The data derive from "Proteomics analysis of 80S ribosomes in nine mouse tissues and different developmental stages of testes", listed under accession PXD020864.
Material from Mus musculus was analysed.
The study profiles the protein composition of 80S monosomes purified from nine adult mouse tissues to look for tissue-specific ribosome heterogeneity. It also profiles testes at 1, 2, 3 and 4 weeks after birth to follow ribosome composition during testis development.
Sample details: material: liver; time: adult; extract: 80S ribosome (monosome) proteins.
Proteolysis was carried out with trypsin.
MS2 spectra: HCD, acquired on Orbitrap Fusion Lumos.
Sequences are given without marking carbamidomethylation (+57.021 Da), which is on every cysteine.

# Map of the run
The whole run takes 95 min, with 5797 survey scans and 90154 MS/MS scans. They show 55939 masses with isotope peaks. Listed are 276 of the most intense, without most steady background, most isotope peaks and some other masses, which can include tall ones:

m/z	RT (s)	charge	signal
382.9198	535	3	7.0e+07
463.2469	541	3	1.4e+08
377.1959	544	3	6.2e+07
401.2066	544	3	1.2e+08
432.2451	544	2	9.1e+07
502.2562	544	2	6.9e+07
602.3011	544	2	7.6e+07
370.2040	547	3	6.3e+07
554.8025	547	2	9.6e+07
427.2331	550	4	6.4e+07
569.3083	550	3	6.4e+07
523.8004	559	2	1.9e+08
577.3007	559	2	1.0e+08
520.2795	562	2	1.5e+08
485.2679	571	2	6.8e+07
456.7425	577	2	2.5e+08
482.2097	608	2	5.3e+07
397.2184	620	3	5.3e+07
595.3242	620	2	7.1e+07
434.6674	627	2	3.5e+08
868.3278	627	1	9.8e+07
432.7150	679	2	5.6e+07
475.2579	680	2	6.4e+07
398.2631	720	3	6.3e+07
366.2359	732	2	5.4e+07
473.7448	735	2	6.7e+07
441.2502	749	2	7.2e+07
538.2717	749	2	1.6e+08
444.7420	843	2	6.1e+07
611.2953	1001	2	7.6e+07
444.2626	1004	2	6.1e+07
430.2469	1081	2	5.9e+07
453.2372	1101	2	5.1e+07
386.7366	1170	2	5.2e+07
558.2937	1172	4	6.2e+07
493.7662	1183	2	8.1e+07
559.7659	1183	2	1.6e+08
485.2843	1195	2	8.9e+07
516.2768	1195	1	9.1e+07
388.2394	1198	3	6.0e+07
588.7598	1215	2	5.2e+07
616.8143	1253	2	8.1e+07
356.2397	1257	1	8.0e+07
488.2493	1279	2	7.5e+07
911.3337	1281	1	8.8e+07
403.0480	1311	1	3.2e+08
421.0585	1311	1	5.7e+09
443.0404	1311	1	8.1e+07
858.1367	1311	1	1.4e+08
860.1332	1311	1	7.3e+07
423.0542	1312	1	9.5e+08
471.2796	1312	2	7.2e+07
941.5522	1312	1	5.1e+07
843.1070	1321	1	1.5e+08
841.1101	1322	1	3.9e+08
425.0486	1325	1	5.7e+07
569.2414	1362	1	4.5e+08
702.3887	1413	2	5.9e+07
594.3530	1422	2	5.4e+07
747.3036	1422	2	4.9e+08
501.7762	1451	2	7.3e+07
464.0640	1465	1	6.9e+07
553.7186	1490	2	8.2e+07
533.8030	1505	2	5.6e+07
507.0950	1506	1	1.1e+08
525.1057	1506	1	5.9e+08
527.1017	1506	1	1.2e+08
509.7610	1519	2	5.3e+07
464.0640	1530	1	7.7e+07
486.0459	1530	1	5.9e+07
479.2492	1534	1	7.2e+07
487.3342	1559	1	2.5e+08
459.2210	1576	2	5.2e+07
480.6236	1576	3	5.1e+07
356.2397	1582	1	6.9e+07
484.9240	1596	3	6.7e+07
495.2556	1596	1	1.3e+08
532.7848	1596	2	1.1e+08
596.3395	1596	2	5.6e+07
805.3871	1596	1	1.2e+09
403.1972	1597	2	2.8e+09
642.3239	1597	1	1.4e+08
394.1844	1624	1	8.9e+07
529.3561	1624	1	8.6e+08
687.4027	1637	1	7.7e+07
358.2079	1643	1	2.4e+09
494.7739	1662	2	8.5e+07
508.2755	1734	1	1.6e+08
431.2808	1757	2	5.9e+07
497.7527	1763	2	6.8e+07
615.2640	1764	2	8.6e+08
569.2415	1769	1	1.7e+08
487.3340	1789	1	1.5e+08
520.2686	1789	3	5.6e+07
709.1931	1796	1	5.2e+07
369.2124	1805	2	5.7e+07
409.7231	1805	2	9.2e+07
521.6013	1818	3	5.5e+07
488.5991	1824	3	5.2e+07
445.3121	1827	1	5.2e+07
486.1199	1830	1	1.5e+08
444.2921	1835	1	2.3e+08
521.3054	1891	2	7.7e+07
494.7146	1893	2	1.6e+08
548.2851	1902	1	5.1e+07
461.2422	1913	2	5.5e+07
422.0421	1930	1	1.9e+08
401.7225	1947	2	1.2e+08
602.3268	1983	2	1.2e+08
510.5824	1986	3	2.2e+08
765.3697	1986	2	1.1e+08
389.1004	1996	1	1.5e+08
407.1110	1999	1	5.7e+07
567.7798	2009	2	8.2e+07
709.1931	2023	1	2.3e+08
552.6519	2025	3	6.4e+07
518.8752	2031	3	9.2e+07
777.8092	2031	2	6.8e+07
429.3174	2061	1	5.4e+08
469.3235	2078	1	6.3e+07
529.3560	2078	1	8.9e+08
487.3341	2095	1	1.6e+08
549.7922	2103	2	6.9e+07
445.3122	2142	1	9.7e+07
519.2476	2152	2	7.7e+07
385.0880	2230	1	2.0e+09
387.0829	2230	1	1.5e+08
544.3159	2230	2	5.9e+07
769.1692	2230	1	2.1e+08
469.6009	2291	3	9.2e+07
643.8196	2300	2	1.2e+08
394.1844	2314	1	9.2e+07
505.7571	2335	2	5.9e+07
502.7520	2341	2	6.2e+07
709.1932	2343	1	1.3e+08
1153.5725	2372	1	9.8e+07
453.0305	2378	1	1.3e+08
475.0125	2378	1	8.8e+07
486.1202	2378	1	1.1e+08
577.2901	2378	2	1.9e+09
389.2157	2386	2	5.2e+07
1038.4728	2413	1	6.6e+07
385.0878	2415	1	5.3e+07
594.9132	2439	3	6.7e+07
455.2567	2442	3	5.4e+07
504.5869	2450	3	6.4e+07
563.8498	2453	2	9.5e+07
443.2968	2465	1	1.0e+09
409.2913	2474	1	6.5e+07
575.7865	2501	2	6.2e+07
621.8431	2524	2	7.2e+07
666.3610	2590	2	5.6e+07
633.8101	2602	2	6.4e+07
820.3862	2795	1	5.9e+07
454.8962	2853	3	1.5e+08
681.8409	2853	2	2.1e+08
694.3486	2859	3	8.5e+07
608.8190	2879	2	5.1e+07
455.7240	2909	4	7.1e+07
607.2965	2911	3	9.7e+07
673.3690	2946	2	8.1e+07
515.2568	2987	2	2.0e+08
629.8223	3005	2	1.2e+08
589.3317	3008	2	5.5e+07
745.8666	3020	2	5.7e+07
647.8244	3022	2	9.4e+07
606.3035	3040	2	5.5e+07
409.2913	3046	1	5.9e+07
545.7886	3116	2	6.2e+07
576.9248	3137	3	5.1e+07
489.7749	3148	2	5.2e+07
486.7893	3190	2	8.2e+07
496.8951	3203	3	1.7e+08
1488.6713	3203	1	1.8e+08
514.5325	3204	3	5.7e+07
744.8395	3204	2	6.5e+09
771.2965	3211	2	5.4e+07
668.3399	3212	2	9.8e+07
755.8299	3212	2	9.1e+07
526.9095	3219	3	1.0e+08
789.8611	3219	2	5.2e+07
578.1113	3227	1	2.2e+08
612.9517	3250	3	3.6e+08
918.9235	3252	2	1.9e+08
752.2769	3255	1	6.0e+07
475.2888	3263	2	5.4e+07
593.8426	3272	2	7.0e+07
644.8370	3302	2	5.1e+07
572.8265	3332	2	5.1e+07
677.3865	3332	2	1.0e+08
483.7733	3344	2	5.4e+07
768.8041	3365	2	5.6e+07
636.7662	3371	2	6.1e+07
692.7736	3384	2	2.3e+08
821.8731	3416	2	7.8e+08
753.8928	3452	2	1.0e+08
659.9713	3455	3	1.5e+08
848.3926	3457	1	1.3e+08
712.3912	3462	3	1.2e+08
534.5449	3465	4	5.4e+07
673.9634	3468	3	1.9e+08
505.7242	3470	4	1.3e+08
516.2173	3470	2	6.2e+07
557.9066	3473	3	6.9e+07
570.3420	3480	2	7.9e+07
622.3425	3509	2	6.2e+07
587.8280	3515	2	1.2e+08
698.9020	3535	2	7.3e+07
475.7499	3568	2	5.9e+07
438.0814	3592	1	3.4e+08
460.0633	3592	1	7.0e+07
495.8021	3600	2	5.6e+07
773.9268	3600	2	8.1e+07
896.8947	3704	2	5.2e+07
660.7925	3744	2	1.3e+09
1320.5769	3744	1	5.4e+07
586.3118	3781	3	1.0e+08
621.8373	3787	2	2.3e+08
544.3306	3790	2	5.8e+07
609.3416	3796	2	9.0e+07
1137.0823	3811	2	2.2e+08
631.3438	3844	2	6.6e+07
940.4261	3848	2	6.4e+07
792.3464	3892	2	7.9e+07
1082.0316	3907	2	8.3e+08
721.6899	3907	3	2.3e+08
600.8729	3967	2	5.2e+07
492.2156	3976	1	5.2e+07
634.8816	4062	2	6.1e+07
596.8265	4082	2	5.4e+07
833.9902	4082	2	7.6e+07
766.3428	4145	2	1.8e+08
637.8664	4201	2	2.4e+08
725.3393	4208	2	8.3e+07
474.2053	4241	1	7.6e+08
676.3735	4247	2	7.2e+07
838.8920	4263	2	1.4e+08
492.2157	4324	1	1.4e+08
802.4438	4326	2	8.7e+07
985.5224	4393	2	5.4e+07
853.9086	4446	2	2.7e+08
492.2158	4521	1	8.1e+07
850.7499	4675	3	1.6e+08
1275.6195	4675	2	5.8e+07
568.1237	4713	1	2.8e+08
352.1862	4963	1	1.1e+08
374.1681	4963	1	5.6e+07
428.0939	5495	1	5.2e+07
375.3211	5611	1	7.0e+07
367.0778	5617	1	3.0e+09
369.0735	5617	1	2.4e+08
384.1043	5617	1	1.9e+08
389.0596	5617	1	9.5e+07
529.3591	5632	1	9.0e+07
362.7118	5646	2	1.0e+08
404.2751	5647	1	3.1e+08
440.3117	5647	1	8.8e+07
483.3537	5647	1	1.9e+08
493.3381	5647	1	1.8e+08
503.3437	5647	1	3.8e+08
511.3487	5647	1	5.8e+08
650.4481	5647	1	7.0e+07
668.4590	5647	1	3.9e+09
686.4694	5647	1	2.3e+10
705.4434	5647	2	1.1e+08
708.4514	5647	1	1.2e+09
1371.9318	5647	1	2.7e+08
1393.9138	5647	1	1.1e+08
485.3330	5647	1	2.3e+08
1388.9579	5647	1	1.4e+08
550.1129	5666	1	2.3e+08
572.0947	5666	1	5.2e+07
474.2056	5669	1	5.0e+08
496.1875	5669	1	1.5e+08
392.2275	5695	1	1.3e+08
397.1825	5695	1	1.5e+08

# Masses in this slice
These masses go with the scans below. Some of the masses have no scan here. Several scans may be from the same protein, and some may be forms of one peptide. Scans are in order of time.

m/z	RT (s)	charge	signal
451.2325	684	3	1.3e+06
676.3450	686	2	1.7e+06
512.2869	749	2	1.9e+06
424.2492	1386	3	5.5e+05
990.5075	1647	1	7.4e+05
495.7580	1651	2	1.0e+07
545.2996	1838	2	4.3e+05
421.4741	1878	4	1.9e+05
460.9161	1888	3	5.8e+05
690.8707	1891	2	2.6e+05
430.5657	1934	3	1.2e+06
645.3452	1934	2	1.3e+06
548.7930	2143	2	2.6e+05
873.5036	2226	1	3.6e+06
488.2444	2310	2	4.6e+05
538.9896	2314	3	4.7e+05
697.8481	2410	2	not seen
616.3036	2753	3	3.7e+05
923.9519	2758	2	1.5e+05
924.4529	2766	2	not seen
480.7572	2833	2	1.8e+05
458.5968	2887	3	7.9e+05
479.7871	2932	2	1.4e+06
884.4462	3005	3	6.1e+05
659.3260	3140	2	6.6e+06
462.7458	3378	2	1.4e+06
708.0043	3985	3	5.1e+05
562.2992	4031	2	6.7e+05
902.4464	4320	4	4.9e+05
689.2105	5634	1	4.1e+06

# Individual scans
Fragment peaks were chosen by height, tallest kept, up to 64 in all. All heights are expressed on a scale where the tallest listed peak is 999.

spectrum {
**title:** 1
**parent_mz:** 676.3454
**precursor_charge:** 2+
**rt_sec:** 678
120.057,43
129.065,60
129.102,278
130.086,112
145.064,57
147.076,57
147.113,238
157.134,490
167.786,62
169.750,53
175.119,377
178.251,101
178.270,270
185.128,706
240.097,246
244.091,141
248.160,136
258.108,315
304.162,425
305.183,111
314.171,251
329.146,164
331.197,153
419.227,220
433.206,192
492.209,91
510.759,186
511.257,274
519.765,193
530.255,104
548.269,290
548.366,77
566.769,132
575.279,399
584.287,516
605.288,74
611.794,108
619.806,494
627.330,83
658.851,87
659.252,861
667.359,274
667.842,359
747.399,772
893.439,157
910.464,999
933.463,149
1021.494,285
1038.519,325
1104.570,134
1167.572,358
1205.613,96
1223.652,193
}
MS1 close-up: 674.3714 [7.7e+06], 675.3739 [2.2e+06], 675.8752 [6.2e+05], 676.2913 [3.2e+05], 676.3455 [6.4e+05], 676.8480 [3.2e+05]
Interpreted peaks:
129.102,y1-H2O
130.086,y1-NH3
147.113,y1
157.134,a2
185.128,b2
240.097,int(EQ-H2O)
244.091,int(EN)
248.160,y2
258.108,int(EQ)
305.183,y3
314.171,b3
329.146,int(AEQ)
419.227,y4
492.209,int(AEQY)
510.759,y9-H2O++
511.257,y9-NH3++
519.765,y9++
530.255,y5-H2O
548.269,y5
575.279,y10-H2O++
584.287,y10++
605.288,b5
619.806,y11++
667.842,parent-NH3++
747.399,y7
893.439,y8-NH3
910.464,y8
933.463,b8
1021.494,y9-NH3
1038.519,y9
1167.572,y10
Peptide candidates:
1) LAEQYAKENGTK (0.99)

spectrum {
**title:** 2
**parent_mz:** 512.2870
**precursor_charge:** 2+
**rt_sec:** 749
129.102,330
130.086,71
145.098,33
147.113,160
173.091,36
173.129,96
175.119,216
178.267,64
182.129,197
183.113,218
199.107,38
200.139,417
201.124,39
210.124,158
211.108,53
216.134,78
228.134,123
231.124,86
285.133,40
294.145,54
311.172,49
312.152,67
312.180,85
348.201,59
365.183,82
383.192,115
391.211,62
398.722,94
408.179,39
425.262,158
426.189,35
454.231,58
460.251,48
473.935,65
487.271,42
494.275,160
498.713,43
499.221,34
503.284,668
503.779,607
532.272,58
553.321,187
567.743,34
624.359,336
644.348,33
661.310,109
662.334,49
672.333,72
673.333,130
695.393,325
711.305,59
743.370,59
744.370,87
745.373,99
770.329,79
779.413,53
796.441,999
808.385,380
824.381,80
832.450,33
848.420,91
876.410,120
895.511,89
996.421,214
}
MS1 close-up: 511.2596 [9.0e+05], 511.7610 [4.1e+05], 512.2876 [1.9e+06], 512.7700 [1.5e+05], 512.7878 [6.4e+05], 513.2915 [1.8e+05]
Interpreted peaks:
145.098,int(TA-CO)
173.091,int(TA)
173.129,int(VT-CO)
175.119,y1
183.113,int(VT-H2O)
200.139,a2
201.124,int(VT)
210.124,b2-H2O
211.108,b2-NH3
228.134,b2
311.172,b3-H2O
312.152,b3-NH3
312.180,y2
348.201,y6++
383.192,b4-NH3
398.722,y7++
425.262,y3
454.231,b5-NH3
503.284,parent-H2O++
503.779,parent-NH3++
553.321,y4
624.359,y5
695.393,y6
779.413,y7-NH3
796.441,y7
895.511,y8
Peptide candidates:
1) QVTAAQLHR (0.99)

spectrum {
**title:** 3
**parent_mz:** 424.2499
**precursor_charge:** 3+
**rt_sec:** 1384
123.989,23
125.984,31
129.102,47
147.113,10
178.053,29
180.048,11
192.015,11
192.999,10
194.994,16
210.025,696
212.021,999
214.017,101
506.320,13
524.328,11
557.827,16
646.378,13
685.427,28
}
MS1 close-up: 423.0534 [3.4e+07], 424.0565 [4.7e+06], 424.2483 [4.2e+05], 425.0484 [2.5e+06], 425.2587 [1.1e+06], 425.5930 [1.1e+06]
Interpreted peaks:
129.102,a1
147.113,y1
557.827,y10++
685.427,y6
Peptide candidates:
1) [Carbamyl]-LTEAKPVDKVK (0.40)

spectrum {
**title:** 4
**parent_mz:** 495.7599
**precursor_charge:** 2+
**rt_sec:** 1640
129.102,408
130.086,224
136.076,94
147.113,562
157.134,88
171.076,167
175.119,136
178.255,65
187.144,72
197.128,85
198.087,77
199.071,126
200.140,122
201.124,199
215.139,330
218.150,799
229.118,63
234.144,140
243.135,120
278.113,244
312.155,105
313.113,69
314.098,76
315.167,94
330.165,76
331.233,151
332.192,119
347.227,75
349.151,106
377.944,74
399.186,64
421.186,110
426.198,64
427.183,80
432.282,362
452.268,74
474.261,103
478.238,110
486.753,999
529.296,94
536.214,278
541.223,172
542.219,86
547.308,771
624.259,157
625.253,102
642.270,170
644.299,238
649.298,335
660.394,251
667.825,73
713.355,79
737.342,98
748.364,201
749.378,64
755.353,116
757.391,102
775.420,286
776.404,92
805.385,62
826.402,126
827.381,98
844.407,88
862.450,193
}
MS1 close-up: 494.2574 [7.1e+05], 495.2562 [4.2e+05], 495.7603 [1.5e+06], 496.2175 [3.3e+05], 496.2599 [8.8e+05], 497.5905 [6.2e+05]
Interpreted peaks:
129.102,y1-H2O
130.086,y1-NH3
147.113,y1
187.144,int(TL-CO)
197.128,int(TL-H2O)
198.087,b2-H2O
199.071,b2-NH3
200.140,y2-H2O
201.124,y2-NH3
215.139,int(TL)
218.150,y2
229.118,int(DL)
312.155,int(LDT-H2O)
313.113,b3-H2O
314.098,b3-NH3
330.165,int(LDT)
331.233,y3
426.198,b4-H2O
427.183,b4-NH3
432.282,y4
486.753,parent-H2O++
529.296,y5-H2O
541.223,b5-H2O
547.308,y5
642.270,b6-H2O
660.394,y6
755.353,b7-H2O
775.420,y7
826.402,b8-H2O
827.381,b8-NH3
844.407,b8
862.450,y8
Peptide candidates:
1) QSDLDTLAK (0.99)
Probably mixed in: ELVLDNCK, charge 2, m/z 495.75; its peaks: b2 243.135, y3 421.186, y4 536.214, y5 649.298, y6 748.364

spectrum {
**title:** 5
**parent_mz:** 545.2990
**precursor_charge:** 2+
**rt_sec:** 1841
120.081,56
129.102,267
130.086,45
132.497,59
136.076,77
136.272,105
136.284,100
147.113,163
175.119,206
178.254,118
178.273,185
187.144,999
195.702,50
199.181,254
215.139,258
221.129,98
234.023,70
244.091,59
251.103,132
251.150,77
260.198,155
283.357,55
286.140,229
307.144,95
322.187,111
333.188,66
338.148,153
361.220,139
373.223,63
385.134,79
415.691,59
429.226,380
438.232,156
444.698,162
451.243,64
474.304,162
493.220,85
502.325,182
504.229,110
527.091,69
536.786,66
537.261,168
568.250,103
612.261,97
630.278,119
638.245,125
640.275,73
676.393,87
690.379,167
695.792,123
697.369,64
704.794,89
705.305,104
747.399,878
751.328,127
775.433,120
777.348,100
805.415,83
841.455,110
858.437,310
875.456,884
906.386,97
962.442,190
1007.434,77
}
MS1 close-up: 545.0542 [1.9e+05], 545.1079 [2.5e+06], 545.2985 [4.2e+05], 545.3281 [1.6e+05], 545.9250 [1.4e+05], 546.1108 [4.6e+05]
Interpreted peaks:
175.119,y1
187.144,a2
215.139,b2
361.220,y3
429.226,y8-H2O++
438.232,y8++
474.304,y4
536.786,parent-NH3++
690.379,y6
747.399,y7
858.437,y8-NH3
875.456,y8
Peptide candidates:
1) TLQGSELSVR (0.99)

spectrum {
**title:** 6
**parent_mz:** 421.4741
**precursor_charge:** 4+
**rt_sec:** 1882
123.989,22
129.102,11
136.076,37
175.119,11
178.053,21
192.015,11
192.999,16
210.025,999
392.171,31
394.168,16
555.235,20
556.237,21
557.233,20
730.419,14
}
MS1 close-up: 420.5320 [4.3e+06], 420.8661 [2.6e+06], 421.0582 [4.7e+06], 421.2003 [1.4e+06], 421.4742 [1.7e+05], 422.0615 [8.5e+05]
Interpreted peaks:
175.119,y1
Peptide candidates:
1) AKFHITVGHETVMGR (0.60)

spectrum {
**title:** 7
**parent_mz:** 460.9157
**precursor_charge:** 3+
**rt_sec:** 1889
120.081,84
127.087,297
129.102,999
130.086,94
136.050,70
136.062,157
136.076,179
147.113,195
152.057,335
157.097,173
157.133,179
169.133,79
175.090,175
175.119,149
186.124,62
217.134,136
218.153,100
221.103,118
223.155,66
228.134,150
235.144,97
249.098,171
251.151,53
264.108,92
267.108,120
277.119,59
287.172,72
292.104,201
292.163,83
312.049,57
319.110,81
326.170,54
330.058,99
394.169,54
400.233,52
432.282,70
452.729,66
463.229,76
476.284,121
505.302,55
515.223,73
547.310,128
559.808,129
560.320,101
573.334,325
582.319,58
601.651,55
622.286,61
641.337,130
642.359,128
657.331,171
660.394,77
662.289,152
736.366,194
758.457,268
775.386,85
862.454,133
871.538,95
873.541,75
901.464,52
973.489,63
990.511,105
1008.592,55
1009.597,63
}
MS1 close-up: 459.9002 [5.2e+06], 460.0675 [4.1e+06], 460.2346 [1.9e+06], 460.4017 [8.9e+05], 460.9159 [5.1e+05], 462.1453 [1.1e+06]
Relative to scan 4, this peptide measures about 390.22 Da heavier. Recurring here: scan 4's y1, y2, y4, y5, y6 and y8.
Interpreted peaks:
129.102,y1-H2O
130.086,y1-NH3
136.076,immonium Y
147.113,y1
218.153,y2
235.144,a2
432.282,y4
547.310,y5
559.808,y10++
641.337,y11++
660.394,y6
862.454,y8
973.489,y9-NH3
990.511,y9
Peptide candidates:
1) VYKQSDLDTLAK (0.99)

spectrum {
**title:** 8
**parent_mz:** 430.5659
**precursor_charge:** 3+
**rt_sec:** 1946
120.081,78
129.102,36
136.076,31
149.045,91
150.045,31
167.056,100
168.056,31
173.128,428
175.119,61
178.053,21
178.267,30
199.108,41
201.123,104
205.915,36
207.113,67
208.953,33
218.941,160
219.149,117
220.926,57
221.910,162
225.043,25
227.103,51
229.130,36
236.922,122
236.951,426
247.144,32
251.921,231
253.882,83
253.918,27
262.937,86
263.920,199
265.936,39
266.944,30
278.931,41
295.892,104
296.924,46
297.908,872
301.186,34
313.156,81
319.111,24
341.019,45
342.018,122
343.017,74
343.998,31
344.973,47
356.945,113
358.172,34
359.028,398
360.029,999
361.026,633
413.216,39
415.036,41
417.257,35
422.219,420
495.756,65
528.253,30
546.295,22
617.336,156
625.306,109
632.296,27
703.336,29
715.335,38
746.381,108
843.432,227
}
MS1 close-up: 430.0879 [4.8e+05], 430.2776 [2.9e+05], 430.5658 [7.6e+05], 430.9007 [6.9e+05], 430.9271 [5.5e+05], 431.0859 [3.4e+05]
Interpreted peaks:
120.081,immonium F
129.102,y1-H2O
173.128,a2
201.123,b2
413.216,y7-H2O++
417.257,y3
422.219,y7++
495.756,y8++
546.295,y4
617.336,y5
746.381,y6
843.432,y7
Peptide candidates:
1) SLVFPEAENRK (0.99)

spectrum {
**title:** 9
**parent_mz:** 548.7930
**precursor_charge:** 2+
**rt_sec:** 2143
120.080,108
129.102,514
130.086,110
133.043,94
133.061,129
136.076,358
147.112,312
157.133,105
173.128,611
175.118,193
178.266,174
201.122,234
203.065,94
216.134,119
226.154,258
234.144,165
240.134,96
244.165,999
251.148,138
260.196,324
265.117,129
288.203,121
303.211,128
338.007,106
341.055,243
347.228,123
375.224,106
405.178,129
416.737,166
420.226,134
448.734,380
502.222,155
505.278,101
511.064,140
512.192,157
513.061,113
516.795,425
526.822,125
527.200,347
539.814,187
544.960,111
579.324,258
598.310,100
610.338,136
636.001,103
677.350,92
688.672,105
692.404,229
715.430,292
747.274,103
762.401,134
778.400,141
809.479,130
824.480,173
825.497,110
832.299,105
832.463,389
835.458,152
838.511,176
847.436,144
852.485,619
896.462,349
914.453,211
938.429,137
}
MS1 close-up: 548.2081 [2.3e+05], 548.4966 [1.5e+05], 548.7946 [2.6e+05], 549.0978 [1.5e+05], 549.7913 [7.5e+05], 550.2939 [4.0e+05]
Interpreted peaks:
120.080,immonium F
173.128,a2
175.118,y1
201.122,b2
240.134,b3-H2O
303.211,y2
405.178,b4
416.737,y7-CH4SO++
420.226,y6++
448.734,y7++
505.278,y8++
516.795,parent-CH4SO++
579.324,y4
692.404,y5
832.463,y7-CH4SO
896.462,y7
Peptide candidates:
1) SLGM[Oxidation]IFEKR (0.99)

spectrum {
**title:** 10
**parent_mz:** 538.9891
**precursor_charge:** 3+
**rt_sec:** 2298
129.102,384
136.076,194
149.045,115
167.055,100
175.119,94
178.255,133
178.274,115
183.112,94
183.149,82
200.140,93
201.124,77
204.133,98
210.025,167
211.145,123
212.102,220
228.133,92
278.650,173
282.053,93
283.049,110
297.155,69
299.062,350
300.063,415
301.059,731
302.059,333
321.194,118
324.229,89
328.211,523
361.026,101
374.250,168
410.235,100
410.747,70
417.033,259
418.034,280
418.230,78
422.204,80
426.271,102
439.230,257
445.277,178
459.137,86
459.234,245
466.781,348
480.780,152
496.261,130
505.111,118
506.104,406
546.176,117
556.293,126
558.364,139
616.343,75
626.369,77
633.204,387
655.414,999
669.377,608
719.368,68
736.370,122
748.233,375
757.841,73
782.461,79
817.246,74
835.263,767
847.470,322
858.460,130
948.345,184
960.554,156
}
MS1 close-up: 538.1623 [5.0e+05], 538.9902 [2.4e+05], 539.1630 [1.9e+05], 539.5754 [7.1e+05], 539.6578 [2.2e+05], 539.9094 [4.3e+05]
Interpreted peaks:
129.102,y1-H2O
136.076,immonium Y
204.133,y2
324.229,int(LPL)
328.211,y6++
445.277,y4
480.780,b8++
558.364,y5
655.414,y6
847.470,b7
960.554,b8
Peptide candidates:
1) IKQKGEYLPLLQGK (0.90)

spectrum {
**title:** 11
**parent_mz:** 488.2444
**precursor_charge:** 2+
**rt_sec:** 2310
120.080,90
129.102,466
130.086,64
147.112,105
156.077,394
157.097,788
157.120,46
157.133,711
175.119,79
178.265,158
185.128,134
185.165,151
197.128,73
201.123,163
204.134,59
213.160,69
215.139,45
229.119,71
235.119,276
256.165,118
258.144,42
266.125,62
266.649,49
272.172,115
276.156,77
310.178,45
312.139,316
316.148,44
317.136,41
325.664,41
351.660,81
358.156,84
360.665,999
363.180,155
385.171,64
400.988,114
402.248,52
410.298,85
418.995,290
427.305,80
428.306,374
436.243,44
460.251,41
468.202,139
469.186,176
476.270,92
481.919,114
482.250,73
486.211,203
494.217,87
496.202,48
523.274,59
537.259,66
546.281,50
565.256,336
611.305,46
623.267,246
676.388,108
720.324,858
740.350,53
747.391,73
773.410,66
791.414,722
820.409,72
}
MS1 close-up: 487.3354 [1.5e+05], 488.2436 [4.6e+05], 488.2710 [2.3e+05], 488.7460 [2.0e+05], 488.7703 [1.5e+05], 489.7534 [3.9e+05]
Interpreted peaks:
129.102,a1
156.077,y1
157.097,b1
197.128,int(VP)
235.119,int(PH)
256.165,b2
266.125,int(HQ)
312.139,y5++
358.156,y3
360.665,y6++
363.180,int(PHQ)
468.202,y4-H2O
469.186,y4-NH3
486.211,y4
494.217,int(PHQM)
565.256,int(PHQMA)
623.267,y5
720.324,y6
820.409,b7
Peptide candidates:
1) [Carbamyl]-LVPHQMAH (0.90)

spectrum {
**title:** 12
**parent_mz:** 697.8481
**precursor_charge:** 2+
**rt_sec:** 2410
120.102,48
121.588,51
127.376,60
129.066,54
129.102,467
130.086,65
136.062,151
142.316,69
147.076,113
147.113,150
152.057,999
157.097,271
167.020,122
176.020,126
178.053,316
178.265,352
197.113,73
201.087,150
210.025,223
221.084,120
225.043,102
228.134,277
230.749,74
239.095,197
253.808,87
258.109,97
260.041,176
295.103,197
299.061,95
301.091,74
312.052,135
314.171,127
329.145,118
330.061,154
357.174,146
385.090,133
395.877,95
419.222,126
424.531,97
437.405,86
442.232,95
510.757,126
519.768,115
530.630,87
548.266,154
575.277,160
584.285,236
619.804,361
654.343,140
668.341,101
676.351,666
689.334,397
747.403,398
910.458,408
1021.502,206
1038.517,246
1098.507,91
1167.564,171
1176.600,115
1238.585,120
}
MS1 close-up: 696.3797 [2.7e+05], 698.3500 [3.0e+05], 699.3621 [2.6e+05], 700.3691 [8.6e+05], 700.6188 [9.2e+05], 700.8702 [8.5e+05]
Relative to scan 1, this peptide measures about 43.01 Da heavier. Recurring here: that scan's y5, y7, y8, y9, y9++, y10, y10++ and y11++. Moved by the same mass: scan 1's b2 to 228.134, b3 to 357.174.
Interpreted peaks:
129.102,a1
130.086,y1-NH3
147.113,y1
157.097,b1
201.087,int(AE)
228.134,b2
258.109,int(EQ)
329.145,int(AEQ)
357.174,b3
419.222,y4
510.757,y9-H2O++
519.768,y9++
548.266,y5
575.277,y10-H2O++
584.285,y10++
619.804,y11++
676.351,y6
689.334,parent-NH3++
747.403,y7
910.458,y8
1021.502,y9-NH3
1038.517,y9
1167.564,y10
1238.585,y11
Peptide candidates:
1) [Carbamyl]-LAEQYAKENGTK (0.85)

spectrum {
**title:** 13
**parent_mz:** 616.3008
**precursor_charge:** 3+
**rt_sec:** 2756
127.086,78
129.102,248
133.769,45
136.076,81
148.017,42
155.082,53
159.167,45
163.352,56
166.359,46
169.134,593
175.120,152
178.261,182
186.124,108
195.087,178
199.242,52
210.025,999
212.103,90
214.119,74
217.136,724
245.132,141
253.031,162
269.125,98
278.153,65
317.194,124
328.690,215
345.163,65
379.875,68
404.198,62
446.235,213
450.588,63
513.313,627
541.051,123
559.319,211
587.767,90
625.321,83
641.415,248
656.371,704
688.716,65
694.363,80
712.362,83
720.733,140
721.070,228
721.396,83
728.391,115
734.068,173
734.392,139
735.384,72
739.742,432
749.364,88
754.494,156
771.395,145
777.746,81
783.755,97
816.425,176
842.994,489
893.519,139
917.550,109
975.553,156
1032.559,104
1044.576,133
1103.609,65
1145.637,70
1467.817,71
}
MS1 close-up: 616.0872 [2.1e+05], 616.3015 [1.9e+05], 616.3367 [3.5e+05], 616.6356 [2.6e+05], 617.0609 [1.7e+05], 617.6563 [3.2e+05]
Interpreted peaks:
175.120,y1
317.194,y3
328.690,y6++
446.235,y4
559.319,y5
656.371,y6
712.362,b7-H2O
771.395,y7
Peptide candidates:
1) ENGTKLSMTNDPLEAAR (0.90)

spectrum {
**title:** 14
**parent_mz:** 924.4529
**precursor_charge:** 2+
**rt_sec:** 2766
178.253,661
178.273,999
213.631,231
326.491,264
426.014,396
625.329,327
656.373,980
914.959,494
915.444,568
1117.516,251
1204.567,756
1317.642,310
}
Interpreted peaks:
625.329,b6-H2O
656.373,y6
914.959,parent-H2O++
915.444,parent-NH3++
1117.516,y10
1204.567,y11
1317.642,y12
Peptide candidates:
1) ENGTKLSMTNDPLEAAR with an M+1 precursor (0.90)

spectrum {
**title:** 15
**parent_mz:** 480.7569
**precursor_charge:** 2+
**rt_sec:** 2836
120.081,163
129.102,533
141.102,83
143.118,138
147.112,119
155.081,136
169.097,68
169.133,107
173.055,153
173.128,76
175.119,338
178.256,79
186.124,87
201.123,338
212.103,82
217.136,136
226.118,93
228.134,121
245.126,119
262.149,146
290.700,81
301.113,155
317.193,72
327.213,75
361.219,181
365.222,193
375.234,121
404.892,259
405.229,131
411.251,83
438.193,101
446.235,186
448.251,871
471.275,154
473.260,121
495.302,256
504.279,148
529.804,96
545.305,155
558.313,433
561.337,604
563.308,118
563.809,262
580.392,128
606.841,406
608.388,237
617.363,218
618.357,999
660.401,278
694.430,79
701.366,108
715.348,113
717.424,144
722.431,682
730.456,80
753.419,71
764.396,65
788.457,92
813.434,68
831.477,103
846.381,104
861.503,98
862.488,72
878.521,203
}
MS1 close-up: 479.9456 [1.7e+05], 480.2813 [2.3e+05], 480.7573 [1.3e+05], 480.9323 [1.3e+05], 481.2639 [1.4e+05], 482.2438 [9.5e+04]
Interpreted peaks: no assignments
Peptide candidates: none found

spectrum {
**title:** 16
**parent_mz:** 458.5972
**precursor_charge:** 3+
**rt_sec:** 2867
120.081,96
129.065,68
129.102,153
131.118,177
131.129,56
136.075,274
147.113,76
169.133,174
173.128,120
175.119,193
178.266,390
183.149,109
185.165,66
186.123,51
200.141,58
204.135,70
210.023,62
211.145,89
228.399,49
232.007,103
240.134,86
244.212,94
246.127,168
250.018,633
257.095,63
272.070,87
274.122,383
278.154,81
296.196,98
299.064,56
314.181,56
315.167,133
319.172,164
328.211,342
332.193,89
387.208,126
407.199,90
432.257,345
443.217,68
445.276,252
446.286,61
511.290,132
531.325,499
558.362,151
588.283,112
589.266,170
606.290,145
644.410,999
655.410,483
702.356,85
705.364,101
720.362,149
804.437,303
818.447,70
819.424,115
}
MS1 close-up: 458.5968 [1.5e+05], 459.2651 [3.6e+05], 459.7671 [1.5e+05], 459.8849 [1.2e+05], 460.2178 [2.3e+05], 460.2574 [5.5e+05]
Against scan 10, this peptide measures about 241.18 Da lighter. Recurring here: that scan's y2, y4, y5, y6 and y6++. Shifted by that mass: that scan's b7 to 606.290 (b5 here).
Interpreted peaks:
120.081,b2-H2O++
129.102,y1-H2O
136.075,immonium Y
147.113,y1
186.123,y2-H2O
204.135,y2
240.134,b2-NH3
314.181,b3
315.167,y3-NH3
328.211,y6++
332.193,y3
445.276,y4
558.362,y5
588.283,b5-H2O
589.266,b5-NH3
606.290,b5
655.410,y6
Peptide candidates:
1) QKGEYLPLLQGK (0.99)

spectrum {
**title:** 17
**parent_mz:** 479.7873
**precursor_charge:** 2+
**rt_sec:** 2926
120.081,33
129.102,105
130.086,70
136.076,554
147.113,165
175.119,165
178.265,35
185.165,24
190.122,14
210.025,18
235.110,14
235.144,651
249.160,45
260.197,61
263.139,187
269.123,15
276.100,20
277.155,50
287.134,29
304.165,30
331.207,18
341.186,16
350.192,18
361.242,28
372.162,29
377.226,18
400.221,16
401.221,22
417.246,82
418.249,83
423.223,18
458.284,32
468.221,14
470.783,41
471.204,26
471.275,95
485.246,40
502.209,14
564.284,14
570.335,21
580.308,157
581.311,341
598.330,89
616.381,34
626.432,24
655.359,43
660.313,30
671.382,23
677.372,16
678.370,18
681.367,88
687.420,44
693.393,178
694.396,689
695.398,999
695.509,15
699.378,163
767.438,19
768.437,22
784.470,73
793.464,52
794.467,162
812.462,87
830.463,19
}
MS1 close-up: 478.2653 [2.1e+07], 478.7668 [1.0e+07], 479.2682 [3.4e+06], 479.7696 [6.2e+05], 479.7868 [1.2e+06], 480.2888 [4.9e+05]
Interpreted peaks:
129.102,y1-H2O
130.086,y1-NH3
147.113,y1
260.197,y2
341.186,b6-H2O++
350.192,b6++
361.242,y3
372.162,b3
468.221,b4-NH3
470.783,parent-H2O++
471.275,parent-NH3++
485.246,b4
570.335,a5
598.330,b5
671.382,a6
681.367,b6-H2O
699.378,b6
784.470,a7
812.462,b7
Peptide candidates:
1) [Carbamyl]-GRDLLTLK (0.35)
2) GAERAITLK (0.05)

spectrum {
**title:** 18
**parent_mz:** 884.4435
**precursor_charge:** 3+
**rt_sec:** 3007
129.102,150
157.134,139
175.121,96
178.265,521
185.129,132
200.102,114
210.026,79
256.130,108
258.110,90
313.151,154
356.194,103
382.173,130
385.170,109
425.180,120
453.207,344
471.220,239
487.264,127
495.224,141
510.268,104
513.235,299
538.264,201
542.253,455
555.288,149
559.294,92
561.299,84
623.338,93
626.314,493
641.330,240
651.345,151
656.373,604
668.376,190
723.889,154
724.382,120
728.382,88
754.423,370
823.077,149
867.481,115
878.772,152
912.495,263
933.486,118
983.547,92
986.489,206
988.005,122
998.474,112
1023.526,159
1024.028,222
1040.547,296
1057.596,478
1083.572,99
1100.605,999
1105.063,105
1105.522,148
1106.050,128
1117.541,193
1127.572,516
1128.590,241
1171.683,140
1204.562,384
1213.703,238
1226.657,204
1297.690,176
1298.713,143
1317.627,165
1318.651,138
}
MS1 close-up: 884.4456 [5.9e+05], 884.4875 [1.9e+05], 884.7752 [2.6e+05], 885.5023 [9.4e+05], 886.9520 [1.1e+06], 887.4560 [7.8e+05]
Interpreted peaks:
157.134,a2
175.121,y1
185.129,b2
656.373,y6
723.889,b13++
933.486,b8
986.489,y9
988.005,y18++
1023.526,y19++
1024.028,y19++ isotope
1105.063,y20++
1117.541,y10
1204.562,y11
1317.627,y12
Peptide candidates:
1) LAEQYAKENGTKLSMTNDPLEAAR with an M+1 precursor (0.85)

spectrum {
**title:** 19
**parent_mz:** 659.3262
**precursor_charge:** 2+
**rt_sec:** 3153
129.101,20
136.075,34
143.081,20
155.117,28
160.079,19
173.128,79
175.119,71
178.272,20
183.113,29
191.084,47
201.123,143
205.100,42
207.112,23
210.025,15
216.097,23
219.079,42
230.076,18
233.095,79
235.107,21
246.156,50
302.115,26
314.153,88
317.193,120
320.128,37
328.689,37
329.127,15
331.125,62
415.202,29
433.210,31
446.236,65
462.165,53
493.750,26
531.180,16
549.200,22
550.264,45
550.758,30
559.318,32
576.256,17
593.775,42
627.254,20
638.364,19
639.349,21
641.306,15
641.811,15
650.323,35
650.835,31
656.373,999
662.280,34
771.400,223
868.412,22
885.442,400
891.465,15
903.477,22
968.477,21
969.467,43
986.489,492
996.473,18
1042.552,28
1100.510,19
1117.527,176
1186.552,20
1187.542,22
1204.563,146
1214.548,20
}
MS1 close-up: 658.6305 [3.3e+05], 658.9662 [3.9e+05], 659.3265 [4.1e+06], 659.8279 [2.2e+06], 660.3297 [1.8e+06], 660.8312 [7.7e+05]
Relative to scan 13, the neutral mass is about 529.24 Da lighter. Shared peaks include scan 13's y1, y3, y4, y5, y6, y6++ and y7.
Interpreted peaks:
143.081,int(AA)
173.128,a2
175.119,y1
183.113,b2-H2O
191.084,int(SM-CO)
201.123,b2
205.100,int(MT-CO)
216.097,int(TN)
219.079,int(SM)
230.076,int(ND)
233.095,int(MT)
246.156,y2
302.115,int(SMT-H2O)
314.153,b3-H2O
317.193,y3
320.128,int(SMT)
328.689,y6++
331.125,int(TND)
415.202,b4-H2O
433.210,b4
446.236,y4
462.165,int(MTND)
493.750,y9++
550.264,y10-H2O++
550.758,y10-NH3++
559.318,y5
593.775,y11-H2O++
638.364,y6-H2O
639.349,y6-NH3
650.323,parent-H2O++
656.373,y6
662.280,b6
771.400,y7
868.412,y8-NH3
885.442,y8
968.477,y9-H2O
969.467,y9-NH3
986.489,y9
1100.510,y10-NH3
1117.527,y10
1186.552,y11-H2O
1187.542,y11-NH3
1204.563,y11
Peptide candidates:
1) LSMTNDPLEAAR (0.99)

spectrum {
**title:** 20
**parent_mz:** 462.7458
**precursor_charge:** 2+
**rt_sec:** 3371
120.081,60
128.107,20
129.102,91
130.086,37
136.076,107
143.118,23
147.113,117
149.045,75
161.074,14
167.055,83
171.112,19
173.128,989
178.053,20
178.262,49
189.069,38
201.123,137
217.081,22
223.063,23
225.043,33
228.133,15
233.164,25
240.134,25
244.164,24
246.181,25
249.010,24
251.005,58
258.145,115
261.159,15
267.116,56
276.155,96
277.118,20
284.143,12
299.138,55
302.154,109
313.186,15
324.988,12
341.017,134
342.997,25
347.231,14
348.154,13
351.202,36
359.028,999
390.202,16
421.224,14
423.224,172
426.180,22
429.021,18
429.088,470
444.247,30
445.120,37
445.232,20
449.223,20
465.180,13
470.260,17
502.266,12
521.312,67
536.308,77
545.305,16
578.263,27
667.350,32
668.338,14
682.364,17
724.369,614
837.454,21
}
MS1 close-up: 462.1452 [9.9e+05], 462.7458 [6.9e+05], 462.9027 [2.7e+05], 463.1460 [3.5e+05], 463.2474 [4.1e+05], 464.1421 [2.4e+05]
Interpreted peaks:
120.081,immonium F
129.102,y1-H2O
130.086,y1-NH3
143.118,int(LG-CO)
147.113,y1
161.074,int(GM-CO)
171.112,int(LG)
173.128,a2
189.069,int(GM)
201.123,b2
233.164,int(IF-CO)
240.134,b3-H2O
258.145,b3
261.159,int(IF)
276.155,y2
277.118,int(FE)
302.154,int(LGM)
390.202,int(IFE)
423.224,y3
449.223,int(GMIF)
502.266,b5
536.308,y4
667.350,y5
724.369,y6
837.454,y7
Peptide candidates:
1) SLGMIFEK (0.99)

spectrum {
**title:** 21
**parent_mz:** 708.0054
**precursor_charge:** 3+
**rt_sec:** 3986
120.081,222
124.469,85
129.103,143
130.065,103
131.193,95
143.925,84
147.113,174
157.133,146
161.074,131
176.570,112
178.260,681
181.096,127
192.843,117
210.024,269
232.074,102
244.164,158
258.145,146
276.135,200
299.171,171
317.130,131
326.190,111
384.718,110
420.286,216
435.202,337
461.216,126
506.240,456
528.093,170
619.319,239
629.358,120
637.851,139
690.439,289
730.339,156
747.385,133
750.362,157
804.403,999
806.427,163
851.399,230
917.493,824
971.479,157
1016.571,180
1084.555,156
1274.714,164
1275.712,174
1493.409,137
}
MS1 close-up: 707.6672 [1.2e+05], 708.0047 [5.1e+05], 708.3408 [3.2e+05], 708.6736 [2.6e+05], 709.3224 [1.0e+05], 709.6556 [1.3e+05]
Interpreted peaks:
129.103,y1-H2O
147.113,y1
161.074,a2
232.074,int(AC)
258.145,y2-NH3
299.171,int(IGQ)
317.130,b3
435.202,y3
506.240,y4
619.319,y5
747.385,y6
804.403,y7
917.493,y8
1016.571,y9
Peptide candidates:
1) GMQTQSAECLVIGQIACQK (0.99)

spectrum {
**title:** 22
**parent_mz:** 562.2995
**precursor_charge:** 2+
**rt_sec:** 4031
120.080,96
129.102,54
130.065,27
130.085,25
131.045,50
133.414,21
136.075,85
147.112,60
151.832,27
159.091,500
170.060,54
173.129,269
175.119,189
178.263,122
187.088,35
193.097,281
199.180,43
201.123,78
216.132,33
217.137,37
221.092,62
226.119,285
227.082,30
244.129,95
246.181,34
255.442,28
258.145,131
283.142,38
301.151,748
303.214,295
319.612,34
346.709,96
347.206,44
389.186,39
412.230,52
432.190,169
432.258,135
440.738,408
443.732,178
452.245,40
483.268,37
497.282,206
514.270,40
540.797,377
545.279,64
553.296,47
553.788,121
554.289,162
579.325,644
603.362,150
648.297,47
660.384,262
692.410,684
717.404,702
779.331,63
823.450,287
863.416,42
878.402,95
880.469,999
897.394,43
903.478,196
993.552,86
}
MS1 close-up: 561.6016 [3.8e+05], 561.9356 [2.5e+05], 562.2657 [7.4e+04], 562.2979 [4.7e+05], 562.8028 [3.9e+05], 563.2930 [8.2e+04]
Against scan 9, the neutral mass is about 27.01 Da heavier. The peaks in common include that scan's y1, y2, y4 and y5. Moved by the same mass: that scan's b4 to 432.190.
Interpreted peaks:
120.080,immonium F
131.045,b1
175.119,y1
216.132,a2
226.119,b2-H2O
244.129,b2
258.145,int(EK)
283.142,b3-H2O
301.151,b3
303.214,y2
346.709,y5++
412.230,y6++
432.190,b4
432.258,y3
440.738,y7++
497.282,y8++
545.279,b5
553.296,parent-H2O++
553.788,parent-NH3++
554.289,parent-NH3++ isotope
579.325,y4
692.410,y5
823.450,y6
880.469,y7
993.552,y8
Peptide candidates:
1) [Carbamyl]-SLGMIFEKR (0.90)

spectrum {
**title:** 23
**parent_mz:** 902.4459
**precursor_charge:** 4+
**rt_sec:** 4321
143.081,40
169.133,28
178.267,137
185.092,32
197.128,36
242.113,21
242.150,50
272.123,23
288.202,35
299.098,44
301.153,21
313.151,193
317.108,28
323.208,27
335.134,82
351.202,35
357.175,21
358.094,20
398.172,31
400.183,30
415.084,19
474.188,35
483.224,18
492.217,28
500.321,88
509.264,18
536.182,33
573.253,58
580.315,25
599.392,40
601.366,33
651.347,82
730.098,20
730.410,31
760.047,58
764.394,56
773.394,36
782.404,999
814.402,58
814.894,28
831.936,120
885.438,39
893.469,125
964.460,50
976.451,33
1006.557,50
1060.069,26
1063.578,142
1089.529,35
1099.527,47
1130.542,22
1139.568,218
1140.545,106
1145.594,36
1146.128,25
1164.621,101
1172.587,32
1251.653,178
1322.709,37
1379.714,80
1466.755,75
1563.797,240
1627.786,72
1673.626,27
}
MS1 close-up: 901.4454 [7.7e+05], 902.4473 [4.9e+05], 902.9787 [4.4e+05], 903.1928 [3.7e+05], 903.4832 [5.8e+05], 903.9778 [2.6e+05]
Interpreted peaks:
242.150,b2
357.175,b3
500.321,y4
599.392,y5
760.047,y23+++
814.402,y15++
885.438,y17++
964.460,y19++
1099.527,b11
1130.542,y23-H2O++
1139.568,y23++
1172.587,y10
1627.786,y15
Peptide candidates:
1) IQDVGLMPMGGMVPGPVSAAAPASEAAEEEDVPKQK (0.90)
Probably mixed in: AAVPSGASTGIYEALELR, charge 2, m/z 902.98; its peaks: b2 143.081, y2 288.202, y5 601.366, y6 730.410, y8 1006.557, y9 1063.578, y12 1322.709, y13 1379.714, y14 1466.755, y15 1563.797

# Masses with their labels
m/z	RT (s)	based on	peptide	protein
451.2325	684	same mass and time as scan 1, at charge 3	LAEQYAKENGTK	Otc
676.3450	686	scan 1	LAEQYAKENGTK	Otc
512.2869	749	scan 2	QVTAAQLHR	Mrpl13
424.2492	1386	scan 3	[Carbamyl]-LTEAKPVDKVK (only a guess)	Mrpl12, if the peptide is right
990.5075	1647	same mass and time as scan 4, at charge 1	QSDLDTLAK	Otc
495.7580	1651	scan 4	QSDLDTLAK	Otc
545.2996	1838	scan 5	TLQGSELSVR	Stab2
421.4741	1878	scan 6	AKFHITVGHETVMGR (uncertain)	Eefsec, if the peptide is right
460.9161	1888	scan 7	VYKQSDLDTLAK	Otc
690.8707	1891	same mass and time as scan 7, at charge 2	VYKQSDLDTLAK	Otc
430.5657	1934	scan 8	SLVFPEAENRK	Otc
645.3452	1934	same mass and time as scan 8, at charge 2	SLVFPEAENRK	Otc
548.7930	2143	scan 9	SLGM[Oxidation]IFEKR	Otc
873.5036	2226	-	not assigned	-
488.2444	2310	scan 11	[Carbamyl]-LVPHQMAH	Cox5b
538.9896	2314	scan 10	IKQKGEYLPLLQGK	Otc
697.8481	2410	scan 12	[Carbamyl]-LAEQYAKENGTK	Otc
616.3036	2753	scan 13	ENGTKLSMTNDPLEAAR	Otc
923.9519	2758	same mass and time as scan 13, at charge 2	ENGTKLSMTNDPLEAAR	Otc
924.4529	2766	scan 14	ENGTKLSMTNDPLEAAR with an M+1 precursor	Otc
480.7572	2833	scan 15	not assigned	-
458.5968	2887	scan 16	QKGEYLPLLQGK	Otc
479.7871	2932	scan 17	[Carbamyl]-GRDLLTLK (only a guess)	Otc, if the peptide is right
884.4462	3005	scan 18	LAEQYAKENGTKLSMTNDPLEAAR with an M+1 precursor	Otc
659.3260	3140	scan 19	LSMTNDPLEAAR	Otc
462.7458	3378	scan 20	SLGMIFEK	Otc
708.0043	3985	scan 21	GMQTQSAECLVIGQIACQK	Eefsec
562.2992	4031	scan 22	[Carbamyl]-SLGMIFEKR	Otc
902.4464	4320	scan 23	IQDVGLMPMGGMVPGPVSAAAPASEAAEEEDVPKQK	Mrpl12
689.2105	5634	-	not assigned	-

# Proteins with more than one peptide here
- Scans 1, 4, 7, 8, 9, 10, 12, 13, 14, 16, 18, 19, 20 and 22: 11 peptides of Ornithine transcarbamylase, mitochondrial (Otc, P11725). These scans cover residues 67-89, 142-153, 232-255 and 321-331 of its 354 residues. Scan 17 may belong here too.